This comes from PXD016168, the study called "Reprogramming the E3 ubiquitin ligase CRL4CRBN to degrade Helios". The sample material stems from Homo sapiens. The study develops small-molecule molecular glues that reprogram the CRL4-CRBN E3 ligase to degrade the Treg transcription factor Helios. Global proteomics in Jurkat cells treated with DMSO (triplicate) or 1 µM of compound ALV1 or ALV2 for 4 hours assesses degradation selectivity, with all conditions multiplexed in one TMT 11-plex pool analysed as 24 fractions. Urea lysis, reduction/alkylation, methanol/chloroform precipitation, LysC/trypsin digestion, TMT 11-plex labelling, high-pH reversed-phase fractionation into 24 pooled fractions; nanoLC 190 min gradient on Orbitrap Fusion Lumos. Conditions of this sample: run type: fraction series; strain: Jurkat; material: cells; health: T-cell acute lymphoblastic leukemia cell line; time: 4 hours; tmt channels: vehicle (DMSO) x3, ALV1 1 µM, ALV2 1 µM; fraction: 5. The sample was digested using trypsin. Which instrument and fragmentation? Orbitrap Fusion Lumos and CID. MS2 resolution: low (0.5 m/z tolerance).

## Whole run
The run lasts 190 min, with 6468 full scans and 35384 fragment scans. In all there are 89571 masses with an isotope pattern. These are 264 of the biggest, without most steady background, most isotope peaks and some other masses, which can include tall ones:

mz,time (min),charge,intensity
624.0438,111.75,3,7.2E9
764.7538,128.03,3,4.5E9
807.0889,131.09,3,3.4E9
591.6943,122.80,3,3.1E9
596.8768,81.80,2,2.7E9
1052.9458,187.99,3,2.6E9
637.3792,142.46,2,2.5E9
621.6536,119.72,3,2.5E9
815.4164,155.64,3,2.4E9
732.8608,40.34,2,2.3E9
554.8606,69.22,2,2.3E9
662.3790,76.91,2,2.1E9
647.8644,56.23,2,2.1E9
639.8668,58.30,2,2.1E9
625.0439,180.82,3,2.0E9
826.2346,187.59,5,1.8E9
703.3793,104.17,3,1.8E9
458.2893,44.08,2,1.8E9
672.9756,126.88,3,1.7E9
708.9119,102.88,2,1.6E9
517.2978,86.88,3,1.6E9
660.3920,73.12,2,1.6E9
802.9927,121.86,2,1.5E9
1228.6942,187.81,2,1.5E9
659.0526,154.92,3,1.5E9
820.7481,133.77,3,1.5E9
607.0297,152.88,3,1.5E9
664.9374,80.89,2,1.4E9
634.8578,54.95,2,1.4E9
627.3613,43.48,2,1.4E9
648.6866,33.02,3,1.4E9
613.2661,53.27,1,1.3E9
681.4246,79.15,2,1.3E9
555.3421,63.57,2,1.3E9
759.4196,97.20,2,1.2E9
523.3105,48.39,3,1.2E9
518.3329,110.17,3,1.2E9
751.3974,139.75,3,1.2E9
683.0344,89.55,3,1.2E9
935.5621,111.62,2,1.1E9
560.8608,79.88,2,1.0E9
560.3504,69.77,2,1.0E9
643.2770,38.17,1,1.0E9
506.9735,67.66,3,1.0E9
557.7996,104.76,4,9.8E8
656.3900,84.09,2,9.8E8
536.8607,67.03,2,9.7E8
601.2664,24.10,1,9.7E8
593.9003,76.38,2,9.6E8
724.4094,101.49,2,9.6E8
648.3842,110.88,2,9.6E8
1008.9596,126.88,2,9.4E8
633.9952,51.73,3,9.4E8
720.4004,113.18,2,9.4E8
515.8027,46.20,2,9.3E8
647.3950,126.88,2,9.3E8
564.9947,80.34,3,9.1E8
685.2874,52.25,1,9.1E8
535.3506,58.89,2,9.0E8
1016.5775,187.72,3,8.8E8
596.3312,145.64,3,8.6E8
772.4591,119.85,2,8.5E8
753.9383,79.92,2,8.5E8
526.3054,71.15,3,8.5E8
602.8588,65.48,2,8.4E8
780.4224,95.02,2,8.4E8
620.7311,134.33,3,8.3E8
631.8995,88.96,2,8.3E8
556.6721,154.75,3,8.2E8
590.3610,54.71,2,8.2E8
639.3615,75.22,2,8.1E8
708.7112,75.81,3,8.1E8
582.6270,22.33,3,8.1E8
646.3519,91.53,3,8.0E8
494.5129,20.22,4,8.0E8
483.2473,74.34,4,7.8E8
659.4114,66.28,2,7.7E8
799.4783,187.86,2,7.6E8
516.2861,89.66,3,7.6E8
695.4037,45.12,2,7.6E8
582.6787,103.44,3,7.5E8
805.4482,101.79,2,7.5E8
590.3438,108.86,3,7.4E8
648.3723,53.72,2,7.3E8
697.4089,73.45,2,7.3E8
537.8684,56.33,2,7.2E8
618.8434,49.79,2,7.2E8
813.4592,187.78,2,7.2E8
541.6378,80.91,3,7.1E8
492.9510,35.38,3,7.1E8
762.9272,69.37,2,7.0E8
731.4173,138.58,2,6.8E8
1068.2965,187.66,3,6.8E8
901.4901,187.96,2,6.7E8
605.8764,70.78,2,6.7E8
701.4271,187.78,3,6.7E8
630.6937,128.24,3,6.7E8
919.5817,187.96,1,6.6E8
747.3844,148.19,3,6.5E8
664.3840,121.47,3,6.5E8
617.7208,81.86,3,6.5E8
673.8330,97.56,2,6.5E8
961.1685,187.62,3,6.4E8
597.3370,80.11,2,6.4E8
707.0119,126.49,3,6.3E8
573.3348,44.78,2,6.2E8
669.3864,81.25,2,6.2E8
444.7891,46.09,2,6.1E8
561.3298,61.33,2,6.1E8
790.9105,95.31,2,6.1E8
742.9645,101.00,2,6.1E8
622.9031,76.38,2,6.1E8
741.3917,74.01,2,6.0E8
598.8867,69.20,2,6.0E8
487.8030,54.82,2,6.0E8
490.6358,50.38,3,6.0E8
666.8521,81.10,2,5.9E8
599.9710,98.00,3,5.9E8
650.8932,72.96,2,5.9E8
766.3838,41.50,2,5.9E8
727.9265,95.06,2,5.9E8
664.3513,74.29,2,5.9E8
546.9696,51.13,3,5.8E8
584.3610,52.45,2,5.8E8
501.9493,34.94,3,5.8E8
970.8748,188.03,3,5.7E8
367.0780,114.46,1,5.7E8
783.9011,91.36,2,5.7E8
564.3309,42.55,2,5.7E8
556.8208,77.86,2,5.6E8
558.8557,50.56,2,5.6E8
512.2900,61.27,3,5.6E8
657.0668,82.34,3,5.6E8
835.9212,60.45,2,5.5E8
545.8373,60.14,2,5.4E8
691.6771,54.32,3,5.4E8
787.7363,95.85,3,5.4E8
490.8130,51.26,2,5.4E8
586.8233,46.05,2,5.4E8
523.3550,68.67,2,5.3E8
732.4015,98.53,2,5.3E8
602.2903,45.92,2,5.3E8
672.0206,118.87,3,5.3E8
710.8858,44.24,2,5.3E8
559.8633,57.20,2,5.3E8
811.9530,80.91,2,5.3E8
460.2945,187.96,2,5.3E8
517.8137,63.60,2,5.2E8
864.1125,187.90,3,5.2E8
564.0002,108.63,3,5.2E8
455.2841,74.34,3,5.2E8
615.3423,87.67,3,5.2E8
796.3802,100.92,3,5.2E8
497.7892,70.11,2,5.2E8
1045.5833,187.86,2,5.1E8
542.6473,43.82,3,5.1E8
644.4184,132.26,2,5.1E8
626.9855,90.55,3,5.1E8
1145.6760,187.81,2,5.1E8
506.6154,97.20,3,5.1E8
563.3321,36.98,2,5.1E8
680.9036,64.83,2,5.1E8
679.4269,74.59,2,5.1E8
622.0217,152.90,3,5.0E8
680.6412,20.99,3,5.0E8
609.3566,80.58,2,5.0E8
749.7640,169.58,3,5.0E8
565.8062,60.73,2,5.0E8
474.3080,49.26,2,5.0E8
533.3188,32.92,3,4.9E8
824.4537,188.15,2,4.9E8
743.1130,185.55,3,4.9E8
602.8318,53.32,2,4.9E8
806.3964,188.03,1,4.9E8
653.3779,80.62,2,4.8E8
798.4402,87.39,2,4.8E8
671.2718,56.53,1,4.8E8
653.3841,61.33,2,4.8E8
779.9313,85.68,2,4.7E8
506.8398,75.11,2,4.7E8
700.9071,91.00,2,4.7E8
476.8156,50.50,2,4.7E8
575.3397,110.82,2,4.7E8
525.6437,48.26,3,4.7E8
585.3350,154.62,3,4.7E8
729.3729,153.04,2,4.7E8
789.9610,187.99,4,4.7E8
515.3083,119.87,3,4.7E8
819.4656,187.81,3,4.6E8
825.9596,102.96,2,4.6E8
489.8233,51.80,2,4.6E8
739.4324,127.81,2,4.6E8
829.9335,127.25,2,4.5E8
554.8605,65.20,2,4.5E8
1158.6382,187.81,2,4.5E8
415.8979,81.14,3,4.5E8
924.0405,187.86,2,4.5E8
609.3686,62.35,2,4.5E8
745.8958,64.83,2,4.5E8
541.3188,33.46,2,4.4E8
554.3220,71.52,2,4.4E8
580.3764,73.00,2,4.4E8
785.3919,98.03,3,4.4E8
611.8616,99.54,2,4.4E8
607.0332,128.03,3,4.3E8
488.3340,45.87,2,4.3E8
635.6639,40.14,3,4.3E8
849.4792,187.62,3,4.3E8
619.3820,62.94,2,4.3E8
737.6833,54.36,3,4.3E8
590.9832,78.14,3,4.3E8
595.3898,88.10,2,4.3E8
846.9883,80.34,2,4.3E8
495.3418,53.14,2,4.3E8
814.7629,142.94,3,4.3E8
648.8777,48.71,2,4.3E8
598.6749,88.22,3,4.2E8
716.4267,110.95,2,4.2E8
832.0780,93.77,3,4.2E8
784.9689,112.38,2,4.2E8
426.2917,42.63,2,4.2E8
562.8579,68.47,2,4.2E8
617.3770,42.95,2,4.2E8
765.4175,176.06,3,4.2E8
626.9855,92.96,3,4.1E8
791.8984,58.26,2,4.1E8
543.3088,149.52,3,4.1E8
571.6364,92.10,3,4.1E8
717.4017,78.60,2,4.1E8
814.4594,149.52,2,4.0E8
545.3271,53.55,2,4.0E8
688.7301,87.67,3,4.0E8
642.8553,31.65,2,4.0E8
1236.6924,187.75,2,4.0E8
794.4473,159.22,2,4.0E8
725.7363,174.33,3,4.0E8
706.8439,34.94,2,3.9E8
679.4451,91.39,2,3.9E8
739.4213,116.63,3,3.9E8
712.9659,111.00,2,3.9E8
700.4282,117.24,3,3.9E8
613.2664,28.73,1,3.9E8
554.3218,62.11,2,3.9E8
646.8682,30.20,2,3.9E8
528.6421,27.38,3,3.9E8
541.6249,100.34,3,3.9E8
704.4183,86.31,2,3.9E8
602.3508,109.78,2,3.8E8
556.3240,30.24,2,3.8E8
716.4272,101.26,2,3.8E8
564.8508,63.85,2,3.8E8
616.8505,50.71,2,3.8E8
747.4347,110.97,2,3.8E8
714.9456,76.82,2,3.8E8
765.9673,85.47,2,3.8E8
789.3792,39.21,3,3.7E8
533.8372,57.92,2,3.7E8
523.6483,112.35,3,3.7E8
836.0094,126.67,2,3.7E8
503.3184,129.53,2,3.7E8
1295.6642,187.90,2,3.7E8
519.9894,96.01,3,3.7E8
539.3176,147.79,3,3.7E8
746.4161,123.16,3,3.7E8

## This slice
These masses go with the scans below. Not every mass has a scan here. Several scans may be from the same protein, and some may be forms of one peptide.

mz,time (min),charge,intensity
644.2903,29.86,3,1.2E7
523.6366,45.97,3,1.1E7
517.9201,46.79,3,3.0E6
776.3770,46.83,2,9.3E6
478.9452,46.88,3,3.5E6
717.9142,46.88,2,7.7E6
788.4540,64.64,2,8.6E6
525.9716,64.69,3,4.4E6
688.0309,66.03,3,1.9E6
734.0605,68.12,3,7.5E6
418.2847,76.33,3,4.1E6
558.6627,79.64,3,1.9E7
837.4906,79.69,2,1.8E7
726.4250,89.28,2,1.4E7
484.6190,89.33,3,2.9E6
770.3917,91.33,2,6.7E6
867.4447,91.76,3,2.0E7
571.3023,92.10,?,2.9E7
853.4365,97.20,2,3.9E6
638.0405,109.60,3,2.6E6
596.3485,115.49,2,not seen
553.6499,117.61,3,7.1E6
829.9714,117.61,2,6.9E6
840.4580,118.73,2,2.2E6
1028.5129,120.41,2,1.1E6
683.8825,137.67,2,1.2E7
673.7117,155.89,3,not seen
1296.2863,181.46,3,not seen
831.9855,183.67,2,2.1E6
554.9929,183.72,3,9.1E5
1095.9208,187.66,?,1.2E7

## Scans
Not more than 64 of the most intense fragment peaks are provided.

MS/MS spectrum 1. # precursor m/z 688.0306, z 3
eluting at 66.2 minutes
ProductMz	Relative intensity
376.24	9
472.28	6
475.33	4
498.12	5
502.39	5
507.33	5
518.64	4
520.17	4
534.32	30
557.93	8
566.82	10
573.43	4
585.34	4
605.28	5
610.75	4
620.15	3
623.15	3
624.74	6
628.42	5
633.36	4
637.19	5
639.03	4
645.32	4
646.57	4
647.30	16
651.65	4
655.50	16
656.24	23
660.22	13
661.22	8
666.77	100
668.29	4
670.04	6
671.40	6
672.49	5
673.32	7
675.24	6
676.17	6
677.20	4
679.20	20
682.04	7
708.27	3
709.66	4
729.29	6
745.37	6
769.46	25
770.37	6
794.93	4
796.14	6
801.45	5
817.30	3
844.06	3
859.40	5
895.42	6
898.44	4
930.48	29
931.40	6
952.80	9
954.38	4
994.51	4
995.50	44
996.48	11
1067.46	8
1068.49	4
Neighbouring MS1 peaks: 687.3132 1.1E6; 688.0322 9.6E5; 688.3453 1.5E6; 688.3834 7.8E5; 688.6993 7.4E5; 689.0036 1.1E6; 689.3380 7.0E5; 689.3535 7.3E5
Sequences that fit:
1. [TMT6plex]-NSAADLEHPEPSLPLSR (confidence 0.99)
Peak annotations: y9 995.50; b8++ 534.32; b7 930.48; y7 769.46; b10++ 647.30; y6-NH3 655.50; y9 M+1 996.48; y10++ 566.82; y10-H2O++ 557.93; b8 1067.46; b7 M+1 931.40; y13++ 745.37; y7 M+1 770.37; y4 472.28; b3 502.39; b6 801.45; y8 898.44; b4 573.43; b8 M+1 1068.49; y5 585.34

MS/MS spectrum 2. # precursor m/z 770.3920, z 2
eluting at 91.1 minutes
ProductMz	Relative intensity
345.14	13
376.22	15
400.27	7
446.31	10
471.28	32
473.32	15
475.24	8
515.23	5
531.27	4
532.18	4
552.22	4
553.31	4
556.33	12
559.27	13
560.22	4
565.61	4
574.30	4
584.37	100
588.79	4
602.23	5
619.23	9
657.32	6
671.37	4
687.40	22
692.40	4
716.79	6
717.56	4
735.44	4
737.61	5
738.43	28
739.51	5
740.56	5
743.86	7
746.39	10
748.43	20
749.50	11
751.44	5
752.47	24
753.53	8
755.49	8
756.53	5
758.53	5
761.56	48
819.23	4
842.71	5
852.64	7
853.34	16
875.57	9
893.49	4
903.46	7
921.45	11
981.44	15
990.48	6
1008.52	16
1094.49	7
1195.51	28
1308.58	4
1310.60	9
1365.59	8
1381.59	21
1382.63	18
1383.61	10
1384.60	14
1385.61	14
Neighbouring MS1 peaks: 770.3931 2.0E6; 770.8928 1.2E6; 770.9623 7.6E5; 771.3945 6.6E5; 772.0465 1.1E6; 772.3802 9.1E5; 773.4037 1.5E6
Sequences that fit:
1. [TMT6plex]-DTLQSFSWNGR (confidence 0.99)
Peak annotations: p-H2O++ 761.56; y10 1195.51; b4 687.40; b7 1008.52; y7 853.34; y8 981.44; b1 345.14; b3 559.27; b6 921.45; b2 446.31; a5 746.39; y5 619.23; b10 1365.59; y9 1094.49; b6-H2O 903.46; b7-H2O 990.48; y4-NH3 515.23; y5-NH3 602.23; b9 1308.58; b3 M+1 560.22; a3 531.27; a6 893.49; y4 532.18

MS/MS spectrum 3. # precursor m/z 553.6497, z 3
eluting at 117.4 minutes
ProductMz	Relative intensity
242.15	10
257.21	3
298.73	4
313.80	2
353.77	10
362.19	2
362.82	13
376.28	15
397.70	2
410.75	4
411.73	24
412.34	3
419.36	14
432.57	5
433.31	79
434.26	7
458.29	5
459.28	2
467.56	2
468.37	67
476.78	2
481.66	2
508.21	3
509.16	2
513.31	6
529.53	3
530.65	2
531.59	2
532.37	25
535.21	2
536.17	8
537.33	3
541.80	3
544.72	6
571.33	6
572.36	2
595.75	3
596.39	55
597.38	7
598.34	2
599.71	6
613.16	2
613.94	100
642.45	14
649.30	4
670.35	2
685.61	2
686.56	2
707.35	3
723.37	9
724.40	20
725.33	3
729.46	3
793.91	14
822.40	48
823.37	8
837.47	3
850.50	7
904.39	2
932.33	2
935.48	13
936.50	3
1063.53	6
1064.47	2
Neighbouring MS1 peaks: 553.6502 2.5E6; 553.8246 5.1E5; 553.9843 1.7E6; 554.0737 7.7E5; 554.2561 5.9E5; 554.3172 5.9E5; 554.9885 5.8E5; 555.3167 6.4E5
Sequences that fit:
1. [TMT6plex]-YMQAVIQYGK[TMT6plex] (confidence 0.99)
Peak annotations: b8++ 613.94; y2 433.31; b6++ 468.37; y3 596.39; b5 822.40; b7++ 532.37; b5++ 411.73; y4 724.40; y1 376.28; y5++ 419.36; b9++ 642.45; b6 935.48; y4++ 362.82; b4 723.37; b5 M+1 823.37; y2 M+1 434.26; y3 M+1 597.38; b7 1063.53; y3++ 298.73; y4-NH3 707.35; y4 M+1 725.33; y5 837.47; b7 M+1 1064.47

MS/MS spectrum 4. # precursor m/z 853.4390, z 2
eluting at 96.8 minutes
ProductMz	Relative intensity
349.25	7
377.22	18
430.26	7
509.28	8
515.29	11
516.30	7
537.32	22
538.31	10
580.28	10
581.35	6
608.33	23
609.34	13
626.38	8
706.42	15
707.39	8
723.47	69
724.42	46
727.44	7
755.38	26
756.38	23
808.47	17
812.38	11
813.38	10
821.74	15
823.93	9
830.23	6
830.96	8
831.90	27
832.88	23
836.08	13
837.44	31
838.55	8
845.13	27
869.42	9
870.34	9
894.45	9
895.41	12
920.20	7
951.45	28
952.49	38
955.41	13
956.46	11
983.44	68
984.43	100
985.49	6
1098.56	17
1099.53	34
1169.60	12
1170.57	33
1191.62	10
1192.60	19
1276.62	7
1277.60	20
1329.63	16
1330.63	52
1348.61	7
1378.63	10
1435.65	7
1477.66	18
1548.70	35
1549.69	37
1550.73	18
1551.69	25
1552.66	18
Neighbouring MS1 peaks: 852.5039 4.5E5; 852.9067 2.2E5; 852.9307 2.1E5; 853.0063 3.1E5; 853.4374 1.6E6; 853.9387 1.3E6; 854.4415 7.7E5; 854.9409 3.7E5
Sequences that fit:
1. [TMT6plex]-FC[Carbamidomethyl]AFGGNPPVTGPR (confidence 0.99)
Peak annotations: y7 723.47; b7 983.44; y8 837.44; y10 951.45; b4 755.38; b3 608.33; b2 537.32; b1 377.22; y11 1098.56; y13 1329.63; y7-NH3 706.42; y12 1169.60; b5 812.38; a3 580.28; b2 M+1 538.31; b6 869.42; y9 894.45; y6 626.38; a2 509.28; y7-NH3 M+1 707.39; y8 M+1 838.55; a1 349.25; b10 1276.62; a4 727.44; y4 430.26

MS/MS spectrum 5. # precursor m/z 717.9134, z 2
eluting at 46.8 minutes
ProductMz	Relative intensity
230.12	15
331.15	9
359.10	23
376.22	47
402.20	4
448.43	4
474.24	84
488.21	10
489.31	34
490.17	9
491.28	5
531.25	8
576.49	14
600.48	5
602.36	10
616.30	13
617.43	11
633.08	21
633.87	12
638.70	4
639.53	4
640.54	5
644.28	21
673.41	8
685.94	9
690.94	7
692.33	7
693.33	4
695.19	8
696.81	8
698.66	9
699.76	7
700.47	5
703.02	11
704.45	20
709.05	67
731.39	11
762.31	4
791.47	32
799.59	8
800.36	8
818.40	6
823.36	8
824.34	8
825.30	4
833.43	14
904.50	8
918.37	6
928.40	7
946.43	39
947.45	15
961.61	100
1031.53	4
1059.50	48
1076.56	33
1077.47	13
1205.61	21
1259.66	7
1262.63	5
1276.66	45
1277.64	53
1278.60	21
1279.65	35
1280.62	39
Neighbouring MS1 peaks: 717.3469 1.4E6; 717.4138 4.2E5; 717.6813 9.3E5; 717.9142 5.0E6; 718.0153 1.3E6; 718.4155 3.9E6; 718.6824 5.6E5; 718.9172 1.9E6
Sequences that fit:
1. [TMT6plex]-EDGLSSQLK[TMT6plex] (confidence 0.99)
Peak annotations: y7 961.61; b2 474.24; p-H2O++ 709.05; b8 1059.50; y1 376.22; b7 946.43; y2 489.31; y8 1076.56; y5 791.47; b1 359.10; b4 644.28; y4 704.45; b7 M+1 947.45; a4 616.30; y8 M+1 1077.47; b5 731.39; a1 331.15; y2 M+1 490.17; b3 531.25; y6 904.50; b6-H2O 800.36; b7-H2O 928.40; a7 918.37; b6 818.40; y3-NH3 600.48; a8 1031.53

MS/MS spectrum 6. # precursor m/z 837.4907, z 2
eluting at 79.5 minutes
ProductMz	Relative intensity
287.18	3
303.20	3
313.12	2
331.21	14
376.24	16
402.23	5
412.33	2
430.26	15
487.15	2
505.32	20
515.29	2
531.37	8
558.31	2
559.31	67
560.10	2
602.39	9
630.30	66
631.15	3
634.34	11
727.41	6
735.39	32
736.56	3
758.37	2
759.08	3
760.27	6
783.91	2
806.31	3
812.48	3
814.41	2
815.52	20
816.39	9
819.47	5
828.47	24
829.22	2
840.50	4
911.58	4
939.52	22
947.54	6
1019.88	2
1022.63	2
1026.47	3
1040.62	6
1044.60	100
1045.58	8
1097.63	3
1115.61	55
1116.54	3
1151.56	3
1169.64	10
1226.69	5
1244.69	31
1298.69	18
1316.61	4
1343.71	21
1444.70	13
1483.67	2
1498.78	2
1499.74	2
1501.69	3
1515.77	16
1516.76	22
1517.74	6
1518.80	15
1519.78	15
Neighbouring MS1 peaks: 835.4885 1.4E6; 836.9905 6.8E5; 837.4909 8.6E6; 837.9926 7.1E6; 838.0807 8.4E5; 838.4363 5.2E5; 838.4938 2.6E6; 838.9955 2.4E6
Sequences that fit:
1. [TMT6plex]-TVEAPLVTEEK[TMT6plex] (confidence 0.99)
Peak annotations: y7 1044.60; b3 559.31; b4 630.30; y8 1115.61; y4 735.39; y9 1244.69; p-H2O++ 828.47; b7 939.52; y10 1343.71; y2 505.32; b10 1298.69; y1 376.24; b2 430.26; b1 331.21; y3 634.34; b9 1169.64; a4 602.39; y7 M+1 1045.58; a3 531.37; b8 1040.62; y6 947.54; b5 727.41; a2 402.23; y9-H2O 1226.69; b6 840.50; a7 911.58; a6 812.48; y8 M+1 1116.54; b4 M+1 631.15; y8-H2O 1097.63; a1 303.20; b9-H2O 1151.56; y4 M+1 736.56; b8-H2O 1022.63; b2-H2O 412.33

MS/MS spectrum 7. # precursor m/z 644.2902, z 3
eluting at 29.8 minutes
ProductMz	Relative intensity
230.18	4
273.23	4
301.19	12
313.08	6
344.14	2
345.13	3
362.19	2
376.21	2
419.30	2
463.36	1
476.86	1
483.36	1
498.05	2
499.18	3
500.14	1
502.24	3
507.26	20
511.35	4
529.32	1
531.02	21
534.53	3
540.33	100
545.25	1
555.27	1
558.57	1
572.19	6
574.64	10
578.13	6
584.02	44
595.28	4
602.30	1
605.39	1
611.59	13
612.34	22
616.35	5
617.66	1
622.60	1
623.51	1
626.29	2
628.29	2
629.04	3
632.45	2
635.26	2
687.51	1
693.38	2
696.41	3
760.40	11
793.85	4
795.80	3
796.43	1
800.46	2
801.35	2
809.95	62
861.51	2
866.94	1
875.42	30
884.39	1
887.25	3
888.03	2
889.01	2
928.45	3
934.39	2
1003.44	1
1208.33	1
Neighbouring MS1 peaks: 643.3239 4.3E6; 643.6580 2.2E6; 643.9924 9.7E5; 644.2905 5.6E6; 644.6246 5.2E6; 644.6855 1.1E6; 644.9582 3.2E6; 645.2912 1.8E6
Sequences that fit:
1. [TMT6plex]-DLHQNC[Carbamidomethyl]PHC[Carbamidomethyl]QVMY (confidence 0.99)
Peak annotations: y4 540.33; b11++ 809.95; b12+++ 584.02; b12++ 875.42; b10+++ 507.26; b10++ 760.40; y2 313.08; b8++ 616.35; b3 595.28; y12++ 793.85; b6++ 499.18; b1 345.13; b9++ 696.41

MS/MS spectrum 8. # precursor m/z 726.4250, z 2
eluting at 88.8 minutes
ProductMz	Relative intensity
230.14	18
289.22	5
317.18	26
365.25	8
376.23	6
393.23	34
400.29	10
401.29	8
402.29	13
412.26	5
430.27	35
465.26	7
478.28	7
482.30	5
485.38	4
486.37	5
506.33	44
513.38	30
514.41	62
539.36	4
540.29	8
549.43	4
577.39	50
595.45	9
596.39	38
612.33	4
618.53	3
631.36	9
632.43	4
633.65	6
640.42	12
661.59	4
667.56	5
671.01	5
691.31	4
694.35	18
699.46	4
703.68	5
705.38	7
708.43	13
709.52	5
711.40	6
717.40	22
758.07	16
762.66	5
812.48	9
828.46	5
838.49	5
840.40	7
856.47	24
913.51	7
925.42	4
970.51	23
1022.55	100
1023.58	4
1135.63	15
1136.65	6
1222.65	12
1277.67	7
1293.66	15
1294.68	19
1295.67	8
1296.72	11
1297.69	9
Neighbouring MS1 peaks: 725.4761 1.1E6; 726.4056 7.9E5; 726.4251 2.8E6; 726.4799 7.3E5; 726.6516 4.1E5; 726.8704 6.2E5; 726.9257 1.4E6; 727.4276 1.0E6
Sequences that fit:
1. [TMT6plex]-SLPLSEGGPPLR (confidence 0.99)
Peak annotations: y10 1022.55; y6 596.39; b2 430.27; b1 317.18; b6 856.47; b8 970.51; p-H2O++ 717.40; y11 1135.63; a2 402.29; y7-NH3 708.43; b4 640.42; y8 812.48; b11 1277.67; y4-NH3 465.26; b7 913.51; b6-H2O 838.49; y4 482.30; b2-H2O 412.26; a6 828.46; a1 289.22; y5 539.36; y9 925.42; y10 M+1 1023.58; a4 612.33; a5 699.46

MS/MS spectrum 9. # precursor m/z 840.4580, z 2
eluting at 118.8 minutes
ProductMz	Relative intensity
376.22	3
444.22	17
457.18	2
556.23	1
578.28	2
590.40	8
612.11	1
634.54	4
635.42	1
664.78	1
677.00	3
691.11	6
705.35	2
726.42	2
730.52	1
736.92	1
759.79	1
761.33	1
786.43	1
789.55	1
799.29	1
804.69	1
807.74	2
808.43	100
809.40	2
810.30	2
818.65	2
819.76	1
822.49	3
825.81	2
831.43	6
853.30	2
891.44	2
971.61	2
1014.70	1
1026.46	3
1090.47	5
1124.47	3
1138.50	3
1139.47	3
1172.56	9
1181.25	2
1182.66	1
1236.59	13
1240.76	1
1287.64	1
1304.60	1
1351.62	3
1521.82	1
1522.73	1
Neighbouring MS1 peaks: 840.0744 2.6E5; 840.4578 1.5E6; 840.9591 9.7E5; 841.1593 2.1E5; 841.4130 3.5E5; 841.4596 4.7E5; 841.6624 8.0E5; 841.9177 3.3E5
Sequences that fit:
1. [TMT6plex]-VDPTM[Oxidation]WDTIK[TMT6plex] (confidence 0.99)
Peak annotations: b2 444.22; y8 1236.59; y3 590.40; p-H2O++ 831.43; b7 1090.47; y1 376.22; y9 1351.62; y4 705.35; b9 1304.60

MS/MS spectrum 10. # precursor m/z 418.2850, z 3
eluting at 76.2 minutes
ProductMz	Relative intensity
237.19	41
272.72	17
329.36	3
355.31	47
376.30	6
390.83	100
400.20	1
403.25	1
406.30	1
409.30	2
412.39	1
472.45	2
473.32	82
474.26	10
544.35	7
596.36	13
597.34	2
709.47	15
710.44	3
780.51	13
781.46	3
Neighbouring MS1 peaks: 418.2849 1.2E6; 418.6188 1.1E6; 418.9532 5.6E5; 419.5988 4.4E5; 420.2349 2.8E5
Sequences that fit:
1. [TMT6plex]-VAPVIAPK[TMT6plex] (confidence 0.99)
Peak annotations: b6++ 390.83; y2 473.32; b5++ 355.31; y2++ 237.19; y3++ 272.72; b5 709.47; b6 780.51; b4 596.36; y2 M+1 474.26; y3 544.35; y1 376.30; b5 M+1 710.44; b6 M+1 781.46; b4 M+1 597.34

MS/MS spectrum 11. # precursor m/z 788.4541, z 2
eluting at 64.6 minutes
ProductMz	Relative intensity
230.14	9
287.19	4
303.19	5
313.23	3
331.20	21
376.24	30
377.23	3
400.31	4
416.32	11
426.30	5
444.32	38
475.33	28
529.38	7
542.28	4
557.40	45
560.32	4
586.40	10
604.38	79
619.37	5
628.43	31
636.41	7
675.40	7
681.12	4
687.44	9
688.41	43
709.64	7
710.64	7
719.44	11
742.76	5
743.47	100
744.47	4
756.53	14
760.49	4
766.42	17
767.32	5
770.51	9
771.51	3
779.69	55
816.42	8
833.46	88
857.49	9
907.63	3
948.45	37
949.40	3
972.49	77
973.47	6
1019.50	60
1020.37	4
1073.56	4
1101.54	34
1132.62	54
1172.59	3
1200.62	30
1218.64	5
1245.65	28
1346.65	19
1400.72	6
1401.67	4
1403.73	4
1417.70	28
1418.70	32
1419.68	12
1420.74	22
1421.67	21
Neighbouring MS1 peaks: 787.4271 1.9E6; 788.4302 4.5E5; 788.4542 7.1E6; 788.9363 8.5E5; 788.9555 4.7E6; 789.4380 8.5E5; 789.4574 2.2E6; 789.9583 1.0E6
Sequences that fit:
1. [TMT6plex]-TILADNDEVK[TMT6plex] (confidence 0.99)
Peak annotations: b5 743.47; y5 833.46; y3 604.38; b7 972.49; y7 1019.50; p-H2O++ 779.69; y8 1132.62; b3 557.40; b2 444.32; y6 948.45; b8 1101.54; b4 628.43; b9 1200.62; y1 376.24; y9 1245.65; y2 475.33; b1 331.20; y4 719.44; a2 416.32; y3-H2O 586.40; b6 857.49; y5-NH3 816.42; a3 529.38; b7 M+1 973.47; a1 303.19; b2-H2O 426.30; b5 M+1 744.47; y7 M+1 1020.37; a8 1073.56; y6 M+1 949.40; a9 1172.59; y1 M+1 377.23

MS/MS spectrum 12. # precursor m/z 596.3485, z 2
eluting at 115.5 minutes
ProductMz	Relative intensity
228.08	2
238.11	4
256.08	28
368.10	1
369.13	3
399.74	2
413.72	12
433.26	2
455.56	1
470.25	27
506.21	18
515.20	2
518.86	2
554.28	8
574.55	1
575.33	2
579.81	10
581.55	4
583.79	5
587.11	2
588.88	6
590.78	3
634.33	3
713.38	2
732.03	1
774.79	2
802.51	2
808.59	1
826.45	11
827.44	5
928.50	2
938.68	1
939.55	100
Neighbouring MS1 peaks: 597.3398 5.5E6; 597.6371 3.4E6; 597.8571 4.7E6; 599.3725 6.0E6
Sequences that fit: not identified

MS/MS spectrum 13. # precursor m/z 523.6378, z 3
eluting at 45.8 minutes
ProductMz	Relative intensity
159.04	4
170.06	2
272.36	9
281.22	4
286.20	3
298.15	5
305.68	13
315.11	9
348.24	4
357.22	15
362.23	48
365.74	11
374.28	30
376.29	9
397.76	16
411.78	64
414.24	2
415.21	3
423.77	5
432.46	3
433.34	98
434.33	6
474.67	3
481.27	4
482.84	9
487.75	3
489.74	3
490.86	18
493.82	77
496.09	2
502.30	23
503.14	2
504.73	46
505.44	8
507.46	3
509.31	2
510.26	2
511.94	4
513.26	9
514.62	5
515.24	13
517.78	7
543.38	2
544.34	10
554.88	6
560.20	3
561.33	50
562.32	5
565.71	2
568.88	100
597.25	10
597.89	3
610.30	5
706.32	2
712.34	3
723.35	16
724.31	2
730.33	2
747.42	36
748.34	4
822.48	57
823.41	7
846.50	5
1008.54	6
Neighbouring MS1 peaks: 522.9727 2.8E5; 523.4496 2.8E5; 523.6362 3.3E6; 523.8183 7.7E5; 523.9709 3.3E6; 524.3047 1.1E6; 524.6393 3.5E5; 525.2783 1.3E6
Sequences that fit:
1. [TMT6plex]-NHELVWQGK[TMT6plex] (confidence 0.99)
Peak annotations: b7++ 568.88; y2 433.34; b5++ 411.78; b5 822.48; y3 561.33; b4++ 362.23; b6++ 504.73; y4 747.42; y4++ 374.28; b4 723.35; b3++ 305.68; b8++ 597.25; y3-NH3 544.34; y1 376.29; b5 M+1 823.41; y2 M+1 434.33; b6 1008.54; b3 610.30; y5++ 423.77; y5 846.50; y3 M+1 562.32; b2 481.27; y4 M+1 748.34; y3++ 281.22; Imm-W 159.04; b4 M+1 724.31; y3-H2O 543.38

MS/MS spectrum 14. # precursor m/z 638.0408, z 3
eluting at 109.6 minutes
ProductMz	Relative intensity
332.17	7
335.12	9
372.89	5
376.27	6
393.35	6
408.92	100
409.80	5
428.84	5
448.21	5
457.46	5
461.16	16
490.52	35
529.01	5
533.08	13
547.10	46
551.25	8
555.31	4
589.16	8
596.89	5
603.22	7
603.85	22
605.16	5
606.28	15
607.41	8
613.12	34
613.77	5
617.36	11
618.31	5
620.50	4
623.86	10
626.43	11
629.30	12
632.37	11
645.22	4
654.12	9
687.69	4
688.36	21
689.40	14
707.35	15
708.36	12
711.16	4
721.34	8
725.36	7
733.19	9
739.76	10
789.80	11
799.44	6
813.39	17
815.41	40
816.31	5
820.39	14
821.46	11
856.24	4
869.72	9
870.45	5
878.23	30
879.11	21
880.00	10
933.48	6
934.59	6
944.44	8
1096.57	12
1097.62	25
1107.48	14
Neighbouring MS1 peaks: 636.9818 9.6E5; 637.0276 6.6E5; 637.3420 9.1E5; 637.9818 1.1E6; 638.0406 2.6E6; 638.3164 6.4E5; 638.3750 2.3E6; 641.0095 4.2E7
Sequences that fit:
1. [TMT6plex]-K[TMT6plex]NDYIITGGGFLR (confidence 0.99)
Peak annotations: b3++ 408.92; b5++ 547.10; b4++ 490.52; b6++ 603.85; b11++ 813.39; y6 or y11++ 606.28; y7 707.35; y8 820.39; y10 1096.57; p-H2O+++ 632.37; b10++ 739.76; b7++ 654.12; b12++ 869.72; b3-NH3 799.44; y9 933.48; b9++ 711.16

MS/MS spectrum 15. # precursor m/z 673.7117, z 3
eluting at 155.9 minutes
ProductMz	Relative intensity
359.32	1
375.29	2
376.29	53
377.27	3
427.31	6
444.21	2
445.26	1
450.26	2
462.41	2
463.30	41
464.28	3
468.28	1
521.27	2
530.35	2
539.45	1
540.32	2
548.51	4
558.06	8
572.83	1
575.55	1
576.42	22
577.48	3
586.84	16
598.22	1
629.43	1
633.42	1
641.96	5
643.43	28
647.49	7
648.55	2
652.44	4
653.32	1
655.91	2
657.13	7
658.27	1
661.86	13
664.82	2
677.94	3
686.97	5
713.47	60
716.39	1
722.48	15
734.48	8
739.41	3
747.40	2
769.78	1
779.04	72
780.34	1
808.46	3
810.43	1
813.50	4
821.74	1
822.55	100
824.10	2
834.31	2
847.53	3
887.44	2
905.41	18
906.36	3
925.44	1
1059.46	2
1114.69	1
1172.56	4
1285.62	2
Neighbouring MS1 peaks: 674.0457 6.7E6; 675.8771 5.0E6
Sequences that fit:
1. [TMT6plex]-GMEEASAPGIISALSK[TMT6plex] (confidence 0.99)
Peak annotations: b15++ 822.55; b14++ 779.04; b13-H2O++ 713.47; y1 376.29; y2 463.30; b11++ 643.43; y3 576.42; b7 905.41; b10++ 586.84; b13++ 722.48; y5 734.48; y9++ 558.06; y4 647.49; b12++ 686.97; b15-H2O++ 813.50; b10 1172.56; y1 M+1 377.27; b7 M+1 906.36; y2 M+1 464.28; y3 M+1 577.48; b12-H2O++ 677.94; y6 847.53; b9-H2O++ 521.27; b9 1059.46; y4 M+1 648.55; y9 1114.69

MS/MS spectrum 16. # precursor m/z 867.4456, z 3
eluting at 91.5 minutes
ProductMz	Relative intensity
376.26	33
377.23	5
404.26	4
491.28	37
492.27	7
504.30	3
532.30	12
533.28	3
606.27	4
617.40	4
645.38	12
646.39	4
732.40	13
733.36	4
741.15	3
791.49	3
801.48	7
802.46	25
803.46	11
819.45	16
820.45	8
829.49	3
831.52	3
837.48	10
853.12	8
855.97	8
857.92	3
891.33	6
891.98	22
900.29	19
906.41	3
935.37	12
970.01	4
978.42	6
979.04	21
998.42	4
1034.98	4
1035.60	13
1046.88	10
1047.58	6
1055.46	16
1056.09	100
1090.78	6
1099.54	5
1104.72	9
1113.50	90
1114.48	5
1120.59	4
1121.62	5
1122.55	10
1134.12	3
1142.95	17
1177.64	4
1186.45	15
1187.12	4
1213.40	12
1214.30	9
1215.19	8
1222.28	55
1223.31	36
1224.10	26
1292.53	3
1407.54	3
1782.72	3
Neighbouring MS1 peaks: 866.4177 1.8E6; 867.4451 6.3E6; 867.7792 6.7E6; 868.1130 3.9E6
Sequences that fit:
1. [TMT6plex]-SSQLSSPGFC[Carbamidomethyl]NTFRPVDDK[TMT6plex] (confidence 0.99)
Peak annotations: b18++ 1113.50; y2 491.28; y1 376.26; y5 802.46; b14++ 900.29; y18++ 1142.95; b17++ 1055.46; b6 819.45; b5 732.40; b3 532.30; y14++ 935.37; b4 645.38; y5 M+1 803.46; b17-H2O++ or b17-NH3++ 1046.88; b6 M+1 820.45; y2 M+1 492.27; b6-H2O 801.48; y15++ 978.42; y1 M+1 377.23; y17++ 1099.54; b4 M+1 646.39; b2 404.26; b9 1120.59; y3 606.27; y16++ 1034.98; b5 M+1 733.36; a4 617.40; a3 504.30; a6 791.49; y10++ 741.15; b3 M+1 533.28

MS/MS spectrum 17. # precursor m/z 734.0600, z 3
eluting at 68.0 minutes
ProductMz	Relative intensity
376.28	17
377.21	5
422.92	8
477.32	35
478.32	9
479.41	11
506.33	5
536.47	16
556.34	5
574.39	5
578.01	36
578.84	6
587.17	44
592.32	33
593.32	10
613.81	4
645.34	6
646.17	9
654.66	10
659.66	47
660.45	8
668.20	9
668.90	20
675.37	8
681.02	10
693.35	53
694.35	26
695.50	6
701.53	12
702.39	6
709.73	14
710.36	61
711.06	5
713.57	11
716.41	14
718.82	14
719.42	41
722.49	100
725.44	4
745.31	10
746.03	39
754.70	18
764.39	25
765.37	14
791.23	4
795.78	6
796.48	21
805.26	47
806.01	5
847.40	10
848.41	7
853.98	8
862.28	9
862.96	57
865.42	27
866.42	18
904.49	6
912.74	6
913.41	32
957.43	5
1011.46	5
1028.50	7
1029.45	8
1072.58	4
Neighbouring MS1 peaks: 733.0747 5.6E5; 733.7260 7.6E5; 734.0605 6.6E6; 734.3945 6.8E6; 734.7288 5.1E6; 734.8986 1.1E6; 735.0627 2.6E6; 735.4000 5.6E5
Sequences that fit:
1. [TMT6plex]-HYTVNLNTYTATDTK[TMT6plex] (confidence 0.99)
Peak annotations: y4 693.35; b12++ 805.26; b8++ 587.17; b8-H2O++ 578.01; y2 477.32; y3 592.32; b14++ 913.41; y6 865.42; y4 M+1 694.35; y5 764.39; y6 M+1 866.42; b11++ 754.70; y1 376.28; b7++ 536.47; y5 M+1 765.37; b10++ 718.82; b6++ 479.41; y3 M+1 593.32; b11-H2O++ 745.31; y6-H2O 847.40; b9++ 668.20; y2 M+1 478.32; b13++ 862.28; y4-H2O 675.37; y7 1028.50; b6 957.43; y1 M+1 377.21; y8-H2O++ 556.34; y7-NH3 1011.46; y3-H2O 574.39

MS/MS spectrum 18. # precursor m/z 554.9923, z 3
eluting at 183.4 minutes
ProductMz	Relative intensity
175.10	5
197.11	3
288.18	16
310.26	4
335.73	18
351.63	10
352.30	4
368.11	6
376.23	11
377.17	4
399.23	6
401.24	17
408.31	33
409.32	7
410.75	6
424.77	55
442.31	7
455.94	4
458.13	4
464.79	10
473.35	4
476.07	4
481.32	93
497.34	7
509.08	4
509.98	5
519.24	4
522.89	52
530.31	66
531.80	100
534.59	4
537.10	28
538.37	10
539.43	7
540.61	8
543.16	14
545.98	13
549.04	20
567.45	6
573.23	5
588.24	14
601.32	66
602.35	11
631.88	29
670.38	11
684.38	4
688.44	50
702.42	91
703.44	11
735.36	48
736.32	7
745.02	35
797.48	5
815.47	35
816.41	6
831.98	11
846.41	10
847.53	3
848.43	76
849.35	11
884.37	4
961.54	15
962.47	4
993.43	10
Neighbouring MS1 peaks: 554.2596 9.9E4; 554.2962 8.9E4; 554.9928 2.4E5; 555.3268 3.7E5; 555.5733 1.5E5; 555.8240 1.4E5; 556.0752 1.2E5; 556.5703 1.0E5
Sequences that fit:
1. [TMT6plex]-QTEFIITAEILR (confidence 0.99)
Peak annotations: b7++ 531.80; b6++ 481.32; y6 702.42; b5 848.43; y5 601.32; y4 530.31; b5++ 424.77; b7-H2O++ 522.89; b10++ 688.44; b4 735.36; b11++ 745.02; y7 815.47; y7++ 408.31; b9++ 631.88; p-H2O+++ 549.04; y3 401.24; y2 288.18; b6 961.54; b3 588.24; b5 M+1 849.35; y5 M+1 602.35; y6 M+1 703.44; y6++ 351.63; y9++ 538.37; y8++ 464.79; b4 M+1 736.32; b2-NH3 442.31; b8++ 567.45; y7 M+1 816.41; y7-H2O++ 399.23; y1 175.10; y7-H2O 797.48; b6 M+1 962.47; y6-H2O 684.38

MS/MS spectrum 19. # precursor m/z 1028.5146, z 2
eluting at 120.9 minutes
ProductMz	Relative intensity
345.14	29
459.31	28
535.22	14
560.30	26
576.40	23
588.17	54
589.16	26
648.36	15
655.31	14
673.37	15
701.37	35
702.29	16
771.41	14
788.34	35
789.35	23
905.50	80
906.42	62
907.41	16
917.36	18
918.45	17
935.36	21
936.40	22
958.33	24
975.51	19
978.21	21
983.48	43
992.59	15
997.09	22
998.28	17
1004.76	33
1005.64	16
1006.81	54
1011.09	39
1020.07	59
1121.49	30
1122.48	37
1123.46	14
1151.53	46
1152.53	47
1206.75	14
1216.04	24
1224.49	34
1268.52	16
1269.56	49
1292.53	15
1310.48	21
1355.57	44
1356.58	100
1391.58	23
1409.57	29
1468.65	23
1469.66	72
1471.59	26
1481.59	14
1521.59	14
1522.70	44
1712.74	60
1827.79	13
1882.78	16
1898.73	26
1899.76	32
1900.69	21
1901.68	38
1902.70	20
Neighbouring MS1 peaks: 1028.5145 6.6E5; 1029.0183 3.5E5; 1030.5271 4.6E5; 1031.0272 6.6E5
Sequences that fit:
1. [TMT6plex]-DNELSFSEGTVIC[Carbamidomethyl]VTR (confidence 0.99)
Peak annotations: y8 905.50; b3 588.17; b8 1151.53; y12 1355.57; b4 701.37; b5 788.34; y10 1121.49; b1 345.14; b2 459.31; b3 M+1 589.16; a3 560.30; b11-NH3 1391.58; y13 1468.65; b6 935.36; b6-H2O 917.36; y11 1268.52; b4 M+1 702.29; y5 648.36; a4 673.37; b10-NH3 1292.53; y4 535.22; b5-NH3 771.41; b12 1521.59

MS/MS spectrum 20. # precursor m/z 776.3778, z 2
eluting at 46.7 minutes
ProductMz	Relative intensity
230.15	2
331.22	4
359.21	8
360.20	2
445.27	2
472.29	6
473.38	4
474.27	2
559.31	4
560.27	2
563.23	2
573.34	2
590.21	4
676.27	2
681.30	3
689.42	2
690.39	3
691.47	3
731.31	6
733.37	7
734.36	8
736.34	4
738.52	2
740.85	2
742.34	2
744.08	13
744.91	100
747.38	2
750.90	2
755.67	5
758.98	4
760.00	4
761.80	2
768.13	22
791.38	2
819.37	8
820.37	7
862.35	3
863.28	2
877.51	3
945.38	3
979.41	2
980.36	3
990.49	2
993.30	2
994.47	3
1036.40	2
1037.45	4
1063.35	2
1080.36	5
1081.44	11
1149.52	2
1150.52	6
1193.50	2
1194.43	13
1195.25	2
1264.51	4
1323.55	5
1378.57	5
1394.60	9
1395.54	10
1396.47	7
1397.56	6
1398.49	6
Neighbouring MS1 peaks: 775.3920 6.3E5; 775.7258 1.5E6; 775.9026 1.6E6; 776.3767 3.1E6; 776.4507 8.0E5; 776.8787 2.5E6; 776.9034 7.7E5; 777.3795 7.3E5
Sequences that fit:
1. [TMT6plex]-ELSMEC[Carbamidomethyl]GLNNR (confidence 0.99)
Peak annotations: p-NH3++ 768.13; b5 819.37; b1 359.21; y6 733.37; b2 472.29; y9 1080.36; b3 559.31; a1 331.22; b4 690.39; y7 862.35; b6 979.41; y10 1193.50; b7 1036.40; b8 1149.52; b1 M+1 360.20

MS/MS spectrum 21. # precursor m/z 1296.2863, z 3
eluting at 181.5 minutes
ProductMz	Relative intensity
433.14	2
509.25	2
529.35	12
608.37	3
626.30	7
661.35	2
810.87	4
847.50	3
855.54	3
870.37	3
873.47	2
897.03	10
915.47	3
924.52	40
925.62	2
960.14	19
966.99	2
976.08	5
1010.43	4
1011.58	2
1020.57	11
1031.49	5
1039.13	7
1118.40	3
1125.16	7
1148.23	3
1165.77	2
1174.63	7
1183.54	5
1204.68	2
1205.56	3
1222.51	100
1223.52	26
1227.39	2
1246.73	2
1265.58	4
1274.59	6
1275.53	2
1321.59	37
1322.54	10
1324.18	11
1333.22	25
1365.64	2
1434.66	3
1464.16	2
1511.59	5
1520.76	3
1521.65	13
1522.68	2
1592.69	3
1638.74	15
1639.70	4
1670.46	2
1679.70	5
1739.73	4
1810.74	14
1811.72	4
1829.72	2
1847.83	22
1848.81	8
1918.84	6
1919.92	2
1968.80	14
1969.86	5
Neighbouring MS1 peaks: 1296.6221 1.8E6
Sequences that fit:
1. [TMT6plex]-VTVPSC[Carbamidomethyl]SASSC[Carbamidomethyl]SSVTASAAPGTASLVPDYWIDGSNR (confidence 0.99)
Peak annotations: y10 1222.51; y17++ 924.52; y11 1321.59; y10 M+1 1223.52; b26++ 1333.22; y17 1847.83; y18++ 960.14; b14 1638.74; b18 1968.80; b16 1810.74; y13 1521.65; b3 529.35; b19++ 1020.57; b26-H2O++ 1324.18; y11 M+1 1322.54; b16-H2O++ 897.03; y17 M+1 1848.81; b4 626.30; y22++ 1125.16; y20++ 1039.13; b25-H2O++ 1274.59; y18 1918.84; b23++ 1183.54; b18 M+1 1969.86; b8 1031.49; y33++ 1679.70; b14 M+1 1639.70; y8 1010.43; b15 1739.73; b16 M+1 1811.72; b29++ 1520.76; y14 1592.69; y12 1434.66; b10 1205.56; b9 1118.40; b4-H2O 608.37; y13 M+1 1522.68; b6 873.47; y17-H2O 1829.72; y18 M+1 1919.92; y4 433.14; b11 1365.64

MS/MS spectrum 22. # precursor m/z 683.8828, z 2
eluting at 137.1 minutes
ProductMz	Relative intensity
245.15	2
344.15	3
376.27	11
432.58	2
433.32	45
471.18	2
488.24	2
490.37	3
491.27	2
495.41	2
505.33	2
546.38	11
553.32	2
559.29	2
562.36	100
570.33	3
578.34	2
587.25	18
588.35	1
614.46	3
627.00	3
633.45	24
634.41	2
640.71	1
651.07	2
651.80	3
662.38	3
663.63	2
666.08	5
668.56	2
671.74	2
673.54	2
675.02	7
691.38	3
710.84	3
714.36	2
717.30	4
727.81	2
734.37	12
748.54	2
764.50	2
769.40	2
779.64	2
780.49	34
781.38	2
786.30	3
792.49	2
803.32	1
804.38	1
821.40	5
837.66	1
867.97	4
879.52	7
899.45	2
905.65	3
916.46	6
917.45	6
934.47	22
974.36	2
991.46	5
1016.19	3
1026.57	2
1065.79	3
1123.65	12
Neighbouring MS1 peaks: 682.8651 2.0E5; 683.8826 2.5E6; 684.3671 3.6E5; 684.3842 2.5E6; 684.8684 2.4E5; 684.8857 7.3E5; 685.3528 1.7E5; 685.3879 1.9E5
Sequences that fit:
1. NEPFVFSLGK[TMT6plex] (confidence 0.99)
Peak annotations: y8++ 562.36; y2 433.32; y5 780.49; y4 633.45; b8 934.47; b5 587.25; y8 1123.65; b6 734.37; y1 376.27; y3 546.38; p-H2O++ 675.02; y6 879.52; b8-NH3 917.45; b8-H2O 916.46; b7 821.40; b9 991.46; b6-NH3 717.30; b5-NH3 570.33; y9++ 627.00; b4 488.24; y5 M+1 781.38; b9-NH3 974.36; a5 559.29; y4 M+1 634.41; b5 M+1 588.35

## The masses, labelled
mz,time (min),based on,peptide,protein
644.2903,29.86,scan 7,[TMT6plex]-DLHQNC[Carbamidomethyl]PHC[Carbamidomethyl]QVMY,SMYD5
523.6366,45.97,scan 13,[TMT6plex]-NHELVWQGK[TMT6plex],PARP14
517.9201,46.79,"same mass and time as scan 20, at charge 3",[TMT6plex]-ELSMEC[Carbamidomethyl]GLNNR,TSC2
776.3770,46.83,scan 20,[TMT6plex]-ELSMEC[Carbamidomethyl]GLNNR,TSC2
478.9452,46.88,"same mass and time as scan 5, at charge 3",[TMT6plex]-EDGLSSQLK[TMT6plex],SPEN
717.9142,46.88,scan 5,[TMT6plex]-EDGLSSQLK[TMT6plex],SPEN
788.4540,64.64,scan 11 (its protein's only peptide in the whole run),[TMT6plex]-TILADNDEVK[TMT6plex],JADE2 (rests on one peptide)
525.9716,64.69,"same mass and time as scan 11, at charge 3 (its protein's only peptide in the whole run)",[TMT6plex]-TILADNDEVK[TMT6plex],JADE2 (rests on one peptide)
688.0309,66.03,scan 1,[TMT6plex]-NSAADLEHPEPSLPLSR,SPEN
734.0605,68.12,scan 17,[TMT6plex]-HYTVNLNTYTATDTK[TMT6plex],PARP14
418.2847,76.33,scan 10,[TMT6plex]-VAPVIAPK[TMT6plex],SPEN
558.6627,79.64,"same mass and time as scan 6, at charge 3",[TMT6plex]-TVEAPLVTEEK[TMT6plex],SPEN
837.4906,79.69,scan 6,[TMT6plex]-TVEAPLVTEEK[TMT6plex],SPEN
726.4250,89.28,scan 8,[TMT6plex]-SLPLSEGGPPLR,SPEN
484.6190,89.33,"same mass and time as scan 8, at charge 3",[TMT6plex]-SLPLSEGGPPLR,SPEN
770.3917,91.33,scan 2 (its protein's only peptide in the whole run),[TMT6plex]-DTLQSFSWNGR,MAPKAPK5 (rests on one peptide)
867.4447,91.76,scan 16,[TMT6plex]-SSQLSSPGFC[Carbamidomethyl]NTFRPVDDK[TMT6plex],PHRF1
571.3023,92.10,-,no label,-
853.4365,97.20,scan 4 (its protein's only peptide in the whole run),[TMT6plex]-FC[Carbamidomethyl]AFGGNPPVTGPR,POLR1G (rests on one peptide)
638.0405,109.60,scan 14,[TMT6plex]-K[TMT6plex]NDYIITGGGFLR,PARP14
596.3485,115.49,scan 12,no label,-
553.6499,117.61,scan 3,[TMT6plex]-YMQAVIQYGK[TMT6plex],FKBP5
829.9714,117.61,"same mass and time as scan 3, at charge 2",[TMT6plex]-YMQAVIQYGK[TMT6plex],FKBP5
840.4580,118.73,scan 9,[TMT6plex]-VDPTM[Oxidation]WDTIK[TMT6plex],PARP14
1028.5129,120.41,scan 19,[TMT6plex]-DNELSFSEGTVIC[Carbamidomethyl]VTR,ABI3
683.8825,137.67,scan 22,NEPFVFSLGK[TMT6plex],FKBP5
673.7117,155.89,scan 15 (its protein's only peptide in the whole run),[TMT6plex]-GMEEASAPGIISALSK[TMT6plex],CCDC14 (rests on one peptide)
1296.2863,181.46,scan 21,[TMT6plex]-VTVPSC[Carbamidomethyl]SASSC[Carbamidomethyl]SSVTASAAPGTASLVPDYWIDGSNR,CAMK4
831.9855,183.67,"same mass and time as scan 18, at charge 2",[TMT6plex]-QTEFIITAEILR,TSC2
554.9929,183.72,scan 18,[TMT6plex]-QTEFIITAEILR,TSC2
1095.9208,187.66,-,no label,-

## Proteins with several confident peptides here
- Scans 1, 5, 6, 8 and 10: 5 peptides of Msx2-interacting protein (SPEN, Q96T58). These scans cover residues 1662-1672, 1882-1898, 2130-2138, 2610-2617 and 3537-3548 of its 3664 residues.
- Scans 3 and 22: 2 peptides of Peptidyl-prolyl cis-trans isomerase FKBP5 (FKBP5, Q13451). These scans cover residues 74-83 and 284-293 of its 457 residues.
- Scans 9, 13, 14 and 17: 4 peptides of Protein mono-ADP-ribosyltransferase PARP14 (PARP14, Q460N5). These scans cover residues 72-80, 405-414, 1282-1294 and 1575-1589 of its 1801 residues.
- Scans 18 and 20: 2 peptides of Tuberin (TSC2, P49815). These scans cover residues 35-57 of its 1807 residues.